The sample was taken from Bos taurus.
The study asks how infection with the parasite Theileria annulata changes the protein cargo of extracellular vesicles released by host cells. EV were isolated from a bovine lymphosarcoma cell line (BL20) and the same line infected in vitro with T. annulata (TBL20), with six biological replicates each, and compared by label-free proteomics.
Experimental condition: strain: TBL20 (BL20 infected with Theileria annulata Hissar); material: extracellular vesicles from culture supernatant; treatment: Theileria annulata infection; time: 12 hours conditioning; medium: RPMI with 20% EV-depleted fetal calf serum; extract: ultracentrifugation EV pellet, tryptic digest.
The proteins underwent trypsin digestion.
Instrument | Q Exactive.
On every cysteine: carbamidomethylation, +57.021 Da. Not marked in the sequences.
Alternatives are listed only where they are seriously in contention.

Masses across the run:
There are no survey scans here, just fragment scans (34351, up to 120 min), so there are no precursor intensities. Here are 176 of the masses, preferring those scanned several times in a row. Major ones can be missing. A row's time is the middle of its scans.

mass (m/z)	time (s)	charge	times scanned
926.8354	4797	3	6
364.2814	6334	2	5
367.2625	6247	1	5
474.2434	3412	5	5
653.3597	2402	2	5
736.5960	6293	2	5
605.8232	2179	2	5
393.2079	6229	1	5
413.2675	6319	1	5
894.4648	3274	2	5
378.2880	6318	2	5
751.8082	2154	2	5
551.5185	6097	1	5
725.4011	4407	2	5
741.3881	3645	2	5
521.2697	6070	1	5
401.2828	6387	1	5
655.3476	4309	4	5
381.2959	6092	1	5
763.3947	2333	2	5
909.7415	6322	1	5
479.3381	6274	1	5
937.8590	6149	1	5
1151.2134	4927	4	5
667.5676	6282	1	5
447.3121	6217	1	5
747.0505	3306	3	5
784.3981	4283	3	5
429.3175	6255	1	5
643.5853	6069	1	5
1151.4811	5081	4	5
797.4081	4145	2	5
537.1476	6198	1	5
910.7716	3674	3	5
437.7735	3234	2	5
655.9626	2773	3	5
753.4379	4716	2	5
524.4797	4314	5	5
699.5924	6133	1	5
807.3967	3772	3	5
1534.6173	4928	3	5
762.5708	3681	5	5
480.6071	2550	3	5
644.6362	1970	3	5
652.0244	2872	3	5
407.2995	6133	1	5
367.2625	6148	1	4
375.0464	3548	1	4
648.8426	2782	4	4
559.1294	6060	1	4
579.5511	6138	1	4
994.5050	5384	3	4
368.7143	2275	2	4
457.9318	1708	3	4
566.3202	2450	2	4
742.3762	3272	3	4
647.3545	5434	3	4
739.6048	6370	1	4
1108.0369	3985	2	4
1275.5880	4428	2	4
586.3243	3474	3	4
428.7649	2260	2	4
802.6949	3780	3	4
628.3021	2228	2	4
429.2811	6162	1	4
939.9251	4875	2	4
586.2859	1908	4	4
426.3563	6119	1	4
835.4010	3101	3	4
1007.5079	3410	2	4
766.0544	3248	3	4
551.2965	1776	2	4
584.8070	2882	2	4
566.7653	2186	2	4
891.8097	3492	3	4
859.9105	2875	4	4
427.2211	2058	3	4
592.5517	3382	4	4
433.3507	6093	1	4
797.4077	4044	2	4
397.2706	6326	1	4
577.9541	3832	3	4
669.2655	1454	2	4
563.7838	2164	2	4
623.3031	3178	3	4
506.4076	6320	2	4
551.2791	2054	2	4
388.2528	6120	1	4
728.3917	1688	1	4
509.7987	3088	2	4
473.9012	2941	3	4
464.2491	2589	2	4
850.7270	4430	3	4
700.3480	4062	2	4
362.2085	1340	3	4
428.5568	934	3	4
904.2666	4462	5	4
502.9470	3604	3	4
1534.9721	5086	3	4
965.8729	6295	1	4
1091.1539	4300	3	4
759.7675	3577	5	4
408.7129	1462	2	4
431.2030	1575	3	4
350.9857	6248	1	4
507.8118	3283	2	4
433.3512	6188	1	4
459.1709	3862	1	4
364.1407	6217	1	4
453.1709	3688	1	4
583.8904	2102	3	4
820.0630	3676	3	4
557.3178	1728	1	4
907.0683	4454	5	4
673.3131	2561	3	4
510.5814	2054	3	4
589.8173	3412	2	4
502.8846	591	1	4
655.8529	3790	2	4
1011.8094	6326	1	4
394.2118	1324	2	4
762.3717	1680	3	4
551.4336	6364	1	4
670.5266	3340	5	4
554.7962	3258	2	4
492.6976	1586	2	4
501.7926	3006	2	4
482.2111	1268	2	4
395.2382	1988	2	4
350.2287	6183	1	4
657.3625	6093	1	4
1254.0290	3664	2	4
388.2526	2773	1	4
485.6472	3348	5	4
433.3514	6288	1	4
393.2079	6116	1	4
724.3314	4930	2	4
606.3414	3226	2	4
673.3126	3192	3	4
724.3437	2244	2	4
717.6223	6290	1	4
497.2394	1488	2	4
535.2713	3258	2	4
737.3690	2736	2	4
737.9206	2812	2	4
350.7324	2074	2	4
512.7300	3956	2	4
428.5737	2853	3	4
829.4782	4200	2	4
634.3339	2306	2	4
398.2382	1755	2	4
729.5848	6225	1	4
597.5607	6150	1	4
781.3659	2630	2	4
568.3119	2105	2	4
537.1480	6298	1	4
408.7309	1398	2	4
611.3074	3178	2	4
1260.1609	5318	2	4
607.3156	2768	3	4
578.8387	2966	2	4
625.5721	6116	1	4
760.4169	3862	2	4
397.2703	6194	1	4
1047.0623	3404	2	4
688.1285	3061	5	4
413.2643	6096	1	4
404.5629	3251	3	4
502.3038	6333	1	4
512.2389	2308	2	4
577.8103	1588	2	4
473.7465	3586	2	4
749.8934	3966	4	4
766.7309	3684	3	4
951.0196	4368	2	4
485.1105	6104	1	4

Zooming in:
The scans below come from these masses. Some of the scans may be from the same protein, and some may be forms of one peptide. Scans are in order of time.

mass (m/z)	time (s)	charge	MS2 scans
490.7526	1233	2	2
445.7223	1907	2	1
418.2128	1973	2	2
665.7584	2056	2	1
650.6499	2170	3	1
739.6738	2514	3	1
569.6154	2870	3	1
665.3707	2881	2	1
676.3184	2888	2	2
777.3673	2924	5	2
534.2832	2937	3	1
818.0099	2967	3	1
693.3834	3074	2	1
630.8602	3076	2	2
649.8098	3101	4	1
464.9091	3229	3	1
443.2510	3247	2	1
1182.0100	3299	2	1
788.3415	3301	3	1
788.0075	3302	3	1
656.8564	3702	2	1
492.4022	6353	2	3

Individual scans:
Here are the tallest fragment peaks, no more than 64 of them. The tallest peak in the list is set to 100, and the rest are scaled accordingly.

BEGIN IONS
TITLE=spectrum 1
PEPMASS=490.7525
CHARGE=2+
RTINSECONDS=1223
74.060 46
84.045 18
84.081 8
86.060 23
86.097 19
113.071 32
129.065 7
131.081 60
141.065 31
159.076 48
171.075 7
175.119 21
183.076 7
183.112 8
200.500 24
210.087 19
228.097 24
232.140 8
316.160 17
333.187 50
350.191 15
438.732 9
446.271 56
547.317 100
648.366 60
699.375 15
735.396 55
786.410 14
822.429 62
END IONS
Proposed peptide: GTSSTTITGR
Confidence in the match: almost certain
Alternative assignments: none close
Interpreted peaks:
74.060,imm. T
86.097,imm. L/I
131.081,a2
141.065,b2-H2O
159.076,b2
175.119,y1
228.097,b3-H2O
232.140,y2
316.160,y3-NH3
333.187,y3
446.271,y4
547.317,y5
648.366,y6
735.396,y7
822.429,y8

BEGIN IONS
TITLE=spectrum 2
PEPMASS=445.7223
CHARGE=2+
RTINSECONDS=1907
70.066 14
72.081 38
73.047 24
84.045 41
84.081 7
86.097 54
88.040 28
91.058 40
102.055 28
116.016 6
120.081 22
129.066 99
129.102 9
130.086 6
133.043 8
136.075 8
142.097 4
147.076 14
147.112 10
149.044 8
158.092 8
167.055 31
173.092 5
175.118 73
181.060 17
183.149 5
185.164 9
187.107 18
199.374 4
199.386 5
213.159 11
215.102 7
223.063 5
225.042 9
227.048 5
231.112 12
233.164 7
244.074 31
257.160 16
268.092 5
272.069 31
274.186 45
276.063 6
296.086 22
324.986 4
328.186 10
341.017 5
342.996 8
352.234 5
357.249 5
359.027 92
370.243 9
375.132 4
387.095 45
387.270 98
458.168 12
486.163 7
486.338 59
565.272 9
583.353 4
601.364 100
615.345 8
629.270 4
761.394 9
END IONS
Proposed peptide: ECDVLVR
Confidence in the match: almost certain
Alternative assignments: none close
Interpreted peaks:
72.081,imm. V
84.045,imm. E-H2O
86.097,imm. L/I
88.040,imm. D
102.055,a1
133.043,imm. C(cam)
158.092,y1-NH3
175.118,y1
185.164,internal VL-CO
187.107,internal DV-CO
213.159,internal VL
215.102,internal DV
257.160,y2-NH3
272.069,b2-H2O
274.186,y2
276.063,internal CD
328.186,internal DVL
370.243,y3-NH3
375.132,internal CDV
387.095,b3-H2O
387.270,y3
486.163,b4-H2O
486.338,y4
583.353,y5-H2O
601.364,y5
761.394,y6

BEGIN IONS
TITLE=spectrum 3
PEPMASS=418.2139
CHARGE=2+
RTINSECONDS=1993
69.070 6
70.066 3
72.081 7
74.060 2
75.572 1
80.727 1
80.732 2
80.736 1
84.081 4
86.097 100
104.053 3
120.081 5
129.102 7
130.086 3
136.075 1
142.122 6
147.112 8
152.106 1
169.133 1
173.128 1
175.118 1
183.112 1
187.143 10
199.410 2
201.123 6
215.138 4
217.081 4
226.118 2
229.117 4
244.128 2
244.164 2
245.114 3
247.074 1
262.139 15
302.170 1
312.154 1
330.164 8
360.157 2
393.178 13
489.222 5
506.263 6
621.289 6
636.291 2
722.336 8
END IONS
Proposed peptide: ITDIMDK
Confidence in the match: almost certain
Alternative assignments: none close
Interpreted peaks:
74.060,imm. T
84.081,imm. K-NH3
86.097,imm. L/I
104.053,imm. M
129.102,y1-H2O
130.086,y1-NH3
147.112,y1
187.143,a2
201.123,internal DI-CO
215.138,b2
217.081,internal TD
229.117,internal DI
244.128,y2-H2O
245.114,y2-NH3
247.074,internal MD
262.139,y2
302.170,a3
312.154,b3-H2O
330.164,b3
360.157,internal DIM
393.178,y3
506.263,y4
621.289,y5
722.336,y6

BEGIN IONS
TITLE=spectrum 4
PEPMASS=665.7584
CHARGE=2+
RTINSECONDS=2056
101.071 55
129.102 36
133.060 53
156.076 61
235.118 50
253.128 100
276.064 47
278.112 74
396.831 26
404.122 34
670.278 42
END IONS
Proposed peptide: DCQAWDSQSPH
Confidence in the match: almost certain
Alternative assignments: none close
Interpreted peaks:
101.071,imm. Q
156.076,y1
235.118,y2-H2O
253.128,y2
276.064,b2
404.122,b3
670.278,y6

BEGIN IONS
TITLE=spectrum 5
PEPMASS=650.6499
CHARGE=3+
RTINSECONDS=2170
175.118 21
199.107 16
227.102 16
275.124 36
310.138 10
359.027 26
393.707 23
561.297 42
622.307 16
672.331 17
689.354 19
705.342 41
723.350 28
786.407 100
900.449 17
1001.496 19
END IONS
Proposed peptide: HHSIFTPETNPQSGLER
Confidence in the match: almost certain
Alternative assignments: none close
Interpreted peaks:
175.118,y1
199.107,internal TP
227.102,internal PE
275.124,b2
393.707,y7++
561.297,y5
622.307,b5
672.331,y6-NH3
689.354,y6
705.342,b6-H2O
723.350,b6
786.407,y7
900.449,y8
1001.496,y9

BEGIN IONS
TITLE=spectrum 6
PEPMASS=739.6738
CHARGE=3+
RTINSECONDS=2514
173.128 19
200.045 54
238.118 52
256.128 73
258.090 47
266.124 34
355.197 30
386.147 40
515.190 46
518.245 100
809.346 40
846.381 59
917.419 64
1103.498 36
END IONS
Proposed peptide: ATTVAGVPCQEWAAQEPHQH
Confidence in the match: highly likely
Alternative assignments: none close
Interpreted peaks:
256.128,b3-H2O
258.090,internal PC
266.124,y2-H2O
355.197,b4-H2O
386.147,internal PCQ
515.190,internal PCQE
518.245,y4
809.346,y13++
846.381,y7
917.419,y8
1103.498,y9

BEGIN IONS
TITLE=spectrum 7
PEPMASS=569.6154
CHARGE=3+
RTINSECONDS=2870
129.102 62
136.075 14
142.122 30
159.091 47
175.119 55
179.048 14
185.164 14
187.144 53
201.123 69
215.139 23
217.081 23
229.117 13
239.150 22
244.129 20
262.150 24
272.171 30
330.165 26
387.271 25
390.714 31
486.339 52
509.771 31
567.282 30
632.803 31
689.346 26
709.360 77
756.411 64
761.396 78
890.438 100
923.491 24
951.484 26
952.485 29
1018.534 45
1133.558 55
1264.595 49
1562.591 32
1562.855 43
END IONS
Compared with scan 2, the neutral mass is about 816.39 Da heavier. Recurring here: scan 2's y1, y3, y4 and y6.
Proposed peptide: ITDIMDKECDVLVR
Confidence in the match: almost certain
Alternative assignments: none close
Interpreted peaks:
175.119,y1
187.144,a2
201.123,internal DI-CO
215.139,b2
217.081,internal TD
229.117,internal DI
244.129,internal DK
330.165,b3
387.271,y3
486.339,y4
509.771,y8++
567.282,y9++
632.803,y10++
689.346,y11++
761.396,y6
890.438,y7
1018.534,y8
1133.558,y9
1264.595,y10

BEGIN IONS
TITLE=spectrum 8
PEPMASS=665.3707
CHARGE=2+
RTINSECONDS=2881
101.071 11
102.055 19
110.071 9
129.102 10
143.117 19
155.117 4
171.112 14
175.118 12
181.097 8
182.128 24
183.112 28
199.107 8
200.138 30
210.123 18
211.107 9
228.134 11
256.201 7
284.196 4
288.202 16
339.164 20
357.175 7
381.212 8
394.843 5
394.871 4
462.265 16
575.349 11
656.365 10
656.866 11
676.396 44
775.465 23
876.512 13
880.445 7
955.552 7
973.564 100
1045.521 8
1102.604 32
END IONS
Proposed peptide: QVEPTVTISLSR
Confidence in the match: almost certain
Alternative assignments: none close
Interpreted peaks:
101.071,a1
102.055,imm. E
171.112,internal PT-CO
175.118,y1
181.097,internal PT-H2O
199.107,internal PT
200.138,a2
210.123,b2-H2O
211.107,b2-NH3
228.134,b2
339.164,b3-H2O
357.175,b3
462.265,y4
575.349,y5
656.365,prec-H2O++
656.866,prec-H2O++ isotope
676.396,y6
775.465,y7
876.512,y8
955.552,y9-H2O
973.564,y9
1102.604,y10

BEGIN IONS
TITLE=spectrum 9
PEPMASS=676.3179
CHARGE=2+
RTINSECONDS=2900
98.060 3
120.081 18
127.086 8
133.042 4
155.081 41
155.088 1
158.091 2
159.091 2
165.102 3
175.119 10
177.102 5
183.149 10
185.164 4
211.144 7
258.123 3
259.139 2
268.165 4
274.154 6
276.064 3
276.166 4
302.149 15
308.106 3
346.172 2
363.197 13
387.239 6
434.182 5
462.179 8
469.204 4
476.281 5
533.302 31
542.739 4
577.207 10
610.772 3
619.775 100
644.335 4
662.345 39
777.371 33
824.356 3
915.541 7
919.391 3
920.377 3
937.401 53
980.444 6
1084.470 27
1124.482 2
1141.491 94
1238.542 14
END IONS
Proposed peptide: IPGFCDEGLSTR
Confidence in the match: almost certain
Alternative assignments: none close
Interpreted peaks:
120.081,imm. F
127.086,internal PG-CO
133.042,imm. C(cam)
155.081,internal PG
158.091,y1-NH3
175.119,y1
183.149,a2
211.144,b2
259.139,y2-NH3
268.165,b3
276.064,internal CD
276.166,y2
302.149,internal PGF
308.106,internal FC
346.172,y3-NH3
363.197,y3
462.179,internal PGFC
469.204,y8++
476.281,y4
533.302,y5
542.739,y9++
577.207,internal PGFCD
610.772,y11-H2O++
619.775,y11++
644.335,y6-H2O
662.345,y6
777.371,y7
919.391,y8-H2O
920.377,y8-NH3
937.401,y8
1084.470,y9
1141.491,y10
1238.542,y11

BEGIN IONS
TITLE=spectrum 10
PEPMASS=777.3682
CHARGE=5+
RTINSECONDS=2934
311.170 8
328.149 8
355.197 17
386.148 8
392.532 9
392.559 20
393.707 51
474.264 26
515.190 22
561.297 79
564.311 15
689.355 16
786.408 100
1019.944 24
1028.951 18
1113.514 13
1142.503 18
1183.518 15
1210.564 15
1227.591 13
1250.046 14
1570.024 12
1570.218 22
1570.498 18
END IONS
Relative to scan 5, this peptide measures about 1932.88 Da heavier. The peaks in common include scan 5's y5, y6, y7 and y7++.
Proposed peptide: ATTVAGVPCQEWAAQEPHHHSIFTPETNPQSGLER
Confidence in the match: about even
Alternative assignments: none close
Interpreted peaks:
328.149,internal TPE
355.197,b4-H2O
386.148,internal PCQ
393.707,y7++
474.264,y4
515.190,internal PCQE
561.297,y5
689.355,y6
786.408,y7
1113.514,y10-NH3
1210.564,y11-NH3
1227.591,y11

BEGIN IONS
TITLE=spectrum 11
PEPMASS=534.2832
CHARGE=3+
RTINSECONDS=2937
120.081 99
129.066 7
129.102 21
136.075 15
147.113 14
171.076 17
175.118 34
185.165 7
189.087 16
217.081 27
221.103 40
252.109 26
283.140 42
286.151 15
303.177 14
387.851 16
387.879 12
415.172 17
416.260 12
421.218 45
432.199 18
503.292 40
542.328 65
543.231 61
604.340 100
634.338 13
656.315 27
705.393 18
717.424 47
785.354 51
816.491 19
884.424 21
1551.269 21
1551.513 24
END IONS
Proposed peptide: HNYQLEVITSLQR
Confidence in the match: almost certain
Alternative assignments: none close
Interpreted peaks:
136.075,imm. Y
171.076,internal TS-H2O
175.118,y1
189.087,internal TS
252.109,b2
286.151,y2-NH3
303.177,y2
415.172,b3
416.260,y3
503.292,y4
543.231,b4
604.340,y5
656.315,b5
717.424,y6
785.354,b6
816.491,y7
884.424,b7

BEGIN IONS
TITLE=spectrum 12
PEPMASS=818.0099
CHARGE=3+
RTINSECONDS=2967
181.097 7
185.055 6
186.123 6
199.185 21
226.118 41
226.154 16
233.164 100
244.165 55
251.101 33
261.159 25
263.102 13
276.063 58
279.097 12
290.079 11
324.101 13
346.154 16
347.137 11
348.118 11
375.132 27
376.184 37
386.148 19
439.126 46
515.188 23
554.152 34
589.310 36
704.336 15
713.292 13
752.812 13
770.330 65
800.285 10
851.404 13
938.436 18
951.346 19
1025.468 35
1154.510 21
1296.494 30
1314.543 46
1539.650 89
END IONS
Proposed peptide: LFDYCDVPQCESSFDCGKPK
Confidence in the match: almost certain
Alternative assignments: none close
Interpreted peaks:
186.123,internal GK
226.118,internal PQ
226.154,y2-H2O
233.164,a2
244.165,y2
251.101,internal DY-CO
261.159,b2
263.102,internal FD
276.063,internal CD
279.097,internal DY
290.079,internal CE
324.101,internal YC
346.154,internal CGK
375.132,internal CDV
376.184,b3
386.148,internal PQC
439.126,internal DYC
515.188,internal PQCE
554.152,internal DYCD
589.310,y5
704.336,y6
713.292,y12-NH3++
770.330,y13++
851.404,y7
938.436,y8
1025.468,y9
1154.510,y10
1314.543,y11
1539.650,y13

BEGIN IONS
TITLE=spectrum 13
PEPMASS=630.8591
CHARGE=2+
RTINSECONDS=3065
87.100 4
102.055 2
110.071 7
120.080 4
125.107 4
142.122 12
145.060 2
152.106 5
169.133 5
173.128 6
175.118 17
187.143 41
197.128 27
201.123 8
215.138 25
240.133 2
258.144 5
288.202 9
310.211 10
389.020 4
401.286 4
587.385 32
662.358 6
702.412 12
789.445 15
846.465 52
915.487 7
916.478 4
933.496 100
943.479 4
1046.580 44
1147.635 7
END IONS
Proposed peptide: LTLSGSDSVILR
Confidence in the match: almost certain
Alternative assignments: none close
Interpreted peaks:
145.060,internal SG
173.128,internal LS-CO
175.118,y1
187.143,a2
197.128,b2-H2O
201.123,internal LS
215.138,b2
240.133,internal LSG-H2O
258.144,internal LSG
288.202,y2
310.211,b3-H2O
401.286,y3
587.385,y5
702.412,y6
789.445,y7
846.465,y8
915.487,y9-H2O
916.478,y9-NH3
933.496,y9
1046.580,y10
1147.635,y11

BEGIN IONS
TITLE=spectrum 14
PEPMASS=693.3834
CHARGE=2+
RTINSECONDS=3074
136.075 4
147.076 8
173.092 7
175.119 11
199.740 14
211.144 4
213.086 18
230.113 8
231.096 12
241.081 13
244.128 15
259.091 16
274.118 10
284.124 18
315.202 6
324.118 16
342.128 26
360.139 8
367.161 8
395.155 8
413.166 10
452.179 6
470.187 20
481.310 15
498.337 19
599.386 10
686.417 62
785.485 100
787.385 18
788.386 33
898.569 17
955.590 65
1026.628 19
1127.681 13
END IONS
Proposed peptide: EETAGIVSTPLIR
Confidence in the match: almost certain
Alternative assignments: none close
Interpreted peaks:
173.092,internal TA
175.119,y1
211.144,internal PL
230.113,internal TAG
231.096,a2
241.081,b2-H2O
259.091,b2
342.128,b3-H2O
360.139,b3
413.166,b4-H2O
470.187,b5-H2O
481.310,y4-NH3
498.337,y4
599.386,y5
686.417,y6
785.485,y7
787.385,b8
898.569,y8
955.590,y9
1026.628,y10
1127.681,y11

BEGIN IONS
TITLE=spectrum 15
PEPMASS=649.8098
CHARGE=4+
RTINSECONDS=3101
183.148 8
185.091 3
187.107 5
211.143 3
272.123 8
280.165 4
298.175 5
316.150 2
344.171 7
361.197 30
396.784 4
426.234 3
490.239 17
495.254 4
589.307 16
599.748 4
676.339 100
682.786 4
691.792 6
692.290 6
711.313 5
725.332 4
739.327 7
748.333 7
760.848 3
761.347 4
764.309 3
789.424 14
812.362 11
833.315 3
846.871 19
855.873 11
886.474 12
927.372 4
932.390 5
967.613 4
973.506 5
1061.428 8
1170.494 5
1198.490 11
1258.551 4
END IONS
Proposed peptide: GDVYTCHVEHPSLQSPISVEWR
Confidence in the match: almost certain
Alternative assignments: none close
Interpreted peaks:
183.148,internal PI-CO
185.091,internal PS
187.107,internal SV
211.143,internal PI
272.123,b3
280.165,internal PSL-H2O
298.175,internal PSL
316.150,internal SVE
344.171,y2-NH3
361.197,y2
426.234,internal PSLQ
490.239,y3
589.307,y4
599.748,b10++
676.339,y5
682.786,b12-H2O++
691.792,b12++
692.290,b12++ isotope
739.327,b13-H2O++
748.333,b13++
789.424,y6
812.362,b14++
833.315,b7
846.871,b15-H2O++
855.873,b15++
886.474,y7
932.390,b8
973.506,y8
1061.428,b9
1170.494,a10
1198.490,b10

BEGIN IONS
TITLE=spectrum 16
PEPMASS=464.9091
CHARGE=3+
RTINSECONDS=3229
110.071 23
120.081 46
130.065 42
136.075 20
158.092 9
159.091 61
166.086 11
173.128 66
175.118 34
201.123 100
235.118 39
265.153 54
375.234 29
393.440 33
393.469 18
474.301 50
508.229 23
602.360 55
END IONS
Proposed peptide: PHSWPWQVSLR
Confidence in the match: almost certain
Alternative assignments: none close
Interpreted peaks:
110.071,imm. H
158.092,y1-NH3
159.091,imm. W
173.128,internal SL-CO
175.118,y1
201.123,internal SL
235.118,b2
375.234,y3
474.301,y4
508.229,b4
602.360,y5

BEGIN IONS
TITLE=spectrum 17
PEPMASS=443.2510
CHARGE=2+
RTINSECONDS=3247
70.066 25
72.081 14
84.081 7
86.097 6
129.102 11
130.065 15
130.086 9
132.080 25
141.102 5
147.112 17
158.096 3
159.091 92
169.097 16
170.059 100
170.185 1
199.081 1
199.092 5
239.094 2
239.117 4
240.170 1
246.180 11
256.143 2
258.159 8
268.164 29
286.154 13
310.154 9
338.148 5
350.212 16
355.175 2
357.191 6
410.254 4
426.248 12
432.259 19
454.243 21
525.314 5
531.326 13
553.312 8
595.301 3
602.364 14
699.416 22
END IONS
Proposed peptide: WPAVWVK
Confidence in the match: almost certain
Alternative assignments: none close
Interpreted peaks:
70.066,imm. P
72.081,imm. V
84.081,imm. K-NH3
129.102,y1-H2O
130.086,y1-NH3
141.102,internal PA-CO
147.112,y1
159.091,imm. W
169.097,internal PA
246.180,y2
256.143,a2
258.159,internal VW-CO
268.164,internal PAV
286.154,internal VW
350.212,y6++
355.175,b3
357.191,internal AVW
426.248,a4
432.259,y3
454.243,b4
531.326,y4
553.312,internal PAVWV
602.364,y5
699.416,y6

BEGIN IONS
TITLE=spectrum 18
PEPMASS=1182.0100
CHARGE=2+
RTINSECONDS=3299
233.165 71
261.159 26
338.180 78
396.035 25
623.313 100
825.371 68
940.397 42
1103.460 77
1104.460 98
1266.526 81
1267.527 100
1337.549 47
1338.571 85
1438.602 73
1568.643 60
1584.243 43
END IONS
Proposed peptide: FIYNQEETAYYDSDVGEYR with an M+1 precursor
Confidence in the match: almost certain
Alternative assignments: none close
Interpreted peaks:
233.165,a2
261.159,b2
338.180,y2
623.313,y5
825.371,y7
940.397,y8
1103.460,y9
1104.460,y9 isotope
1266.526,y10
1267.527,y10 isotope
1337.549,y11
1438.602,y12

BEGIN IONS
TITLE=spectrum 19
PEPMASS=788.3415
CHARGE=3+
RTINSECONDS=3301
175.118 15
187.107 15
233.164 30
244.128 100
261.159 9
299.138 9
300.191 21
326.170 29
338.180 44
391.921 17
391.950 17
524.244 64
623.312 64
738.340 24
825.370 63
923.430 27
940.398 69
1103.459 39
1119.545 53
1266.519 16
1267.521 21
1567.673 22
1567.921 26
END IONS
Proposed peptide: FIYNQEETAYYDSDVGEYR with an M+1 precursor
Confidence in the match: almost certain
Alternative assignments: none close
Interpreted peaks:
175.118,y1
233.164,a2
261.159,b2
338.180,y2
524.244,y4
623.312,y5
738.340,y6
825.370,y7
940.398,y8
1103.459,y9
1266.519,y10
1267.521,y10 isotope

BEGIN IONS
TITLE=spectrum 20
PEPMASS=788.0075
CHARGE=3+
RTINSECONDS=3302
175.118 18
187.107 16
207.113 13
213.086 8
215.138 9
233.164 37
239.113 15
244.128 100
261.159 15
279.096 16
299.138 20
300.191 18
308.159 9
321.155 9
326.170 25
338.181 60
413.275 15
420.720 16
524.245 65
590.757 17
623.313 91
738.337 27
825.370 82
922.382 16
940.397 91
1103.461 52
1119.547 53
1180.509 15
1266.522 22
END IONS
Proposed peptide: FIYNQEETAYYDSDVGEYR
Confidence in the match: almost certain
Alternative assignments: none close
Interpreted peaks:
175.118,y1
233.164,a2
261.159,b2
279.096,internal YD
321.155,y2-NH3
338.181,y2
524.245,y4
623.313,y5
738.337,y6
825.370,y7
922.382,y8-H2O
940.397,y8
1103.461,y9
1266.522,y10

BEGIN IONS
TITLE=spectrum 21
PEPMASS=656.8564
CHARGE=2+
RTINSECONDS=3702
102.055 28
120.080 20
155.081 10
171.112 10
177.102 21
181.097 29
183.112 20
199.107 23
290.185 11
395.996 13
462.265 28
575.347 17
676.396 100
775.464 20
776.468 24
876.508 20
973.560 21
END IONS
Against scan 8, this peptide measures about 17.03 Da lighter. Shared peaks include scan 8's y4, y5, y6, y7, y8 and y9.
Proposed peptide: (-17.03)-QVEPTVTISLSR
Confidence in the match: almost certain
Alternative assignments: none close
Interpreted peaks:
102.055,imm. E
171.112,internal PT-CO
181.097,internal PT-H2O
183.112,a2
199.107,internal PT
462.265,y4
575.347,y5
676.396,y6
775.464,y7
876.508,y8
973.560,y9

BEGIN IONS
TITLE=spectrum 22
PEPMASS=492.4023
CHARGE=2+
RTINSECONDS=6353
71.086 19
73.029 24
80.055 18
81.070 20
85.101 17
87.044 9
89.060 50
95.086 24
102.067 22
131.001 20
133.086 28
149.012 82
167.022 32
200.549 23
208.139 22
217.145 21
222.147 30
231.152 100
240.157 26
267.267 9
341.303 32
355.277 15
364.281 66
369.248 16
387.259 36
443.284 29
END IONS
Proposed peptide: not identified

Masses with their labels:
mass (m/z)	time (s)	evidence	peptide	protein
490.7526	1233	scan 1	GTSSTTITGR	PLG
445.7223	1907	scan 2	ECDVLVR	SERINC3
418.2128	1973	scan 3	ITDIMDK	SERINC3
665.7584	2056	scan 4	DCQAWDSQSPH	PLG
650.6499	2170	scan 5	HHSIFTPETNPQSGLER	a variant or close relative of PLG
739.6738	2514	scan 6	ATTVAGVPCQEWAAQEPHQH	PLG
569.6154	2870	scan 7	ITDIMDKECDVLVR	SERINC3
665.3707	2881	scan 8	QVEPTVTISLSR	BOLA-DQB
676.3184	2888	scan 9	IPGFCDEGLSTR	SERINC3
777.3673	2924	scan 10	ATTVAGVPCQEWAAQEPHHHSIFTPETNPQSGLER (uncertain)	a variant or close relative of PLG, if the peptide is right
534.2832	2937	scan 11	HNYQLEVITSLQR	BOLA-DQB
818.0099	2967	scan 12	LFDYCDVPQCESSFDCGKPK	a variant or close relative of PLG
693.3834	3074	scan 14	EETAGIVSTPLIR	BOLA-DQB
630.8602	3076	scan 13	LTLSGSDSVILR	SERINC3
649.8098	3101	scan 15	GDVYTCHVEHPSLQSPISVEWR	a variant or close relative of BOLA-DQB
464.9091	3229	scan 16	PHSWPWQVSLR	PLG
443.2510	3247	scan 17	WPAVWVK	SERINC3
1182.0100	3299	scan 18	FIYNQEETAYYDSDVGEYR with an M+1 precursor	a variant or close relative of BOLA-DQB
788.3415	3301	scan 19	FIYNQEETAYYDSDVGEYR with an M+1 precursor	a variant or close relative of BOLA-DQB
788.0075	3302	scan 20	FIYNQEETAYYDSDVGEYR	a variant or close relative of BOLA-DQB
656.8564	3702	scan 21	(-17.03)-QVEPTVTISLSR	BOLA-DQB
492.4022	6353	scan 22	unknown	-

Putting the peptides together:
- Scans 1, 4, 5, 6, 12 and 16: 6 peptides of Plasminogen (PLG, P06868) or of its close relatives. Scan 10 may belong here too.
- Scans 2, 3, 7, 9, 13 and 17: 6 peptides of Serine incorporator 3 (SERINC3, A4FUZ5). These scans cover residues 68-93, 363-374 and 439-445 of its 472 residues.
- Scans 8, 11, 14, 15, 18, 19, 20 and 21: 5 peptides of Major histocompatibility complex, class II, DQ beta (BOLA-DQB, F6QZ69) or of its close relatives.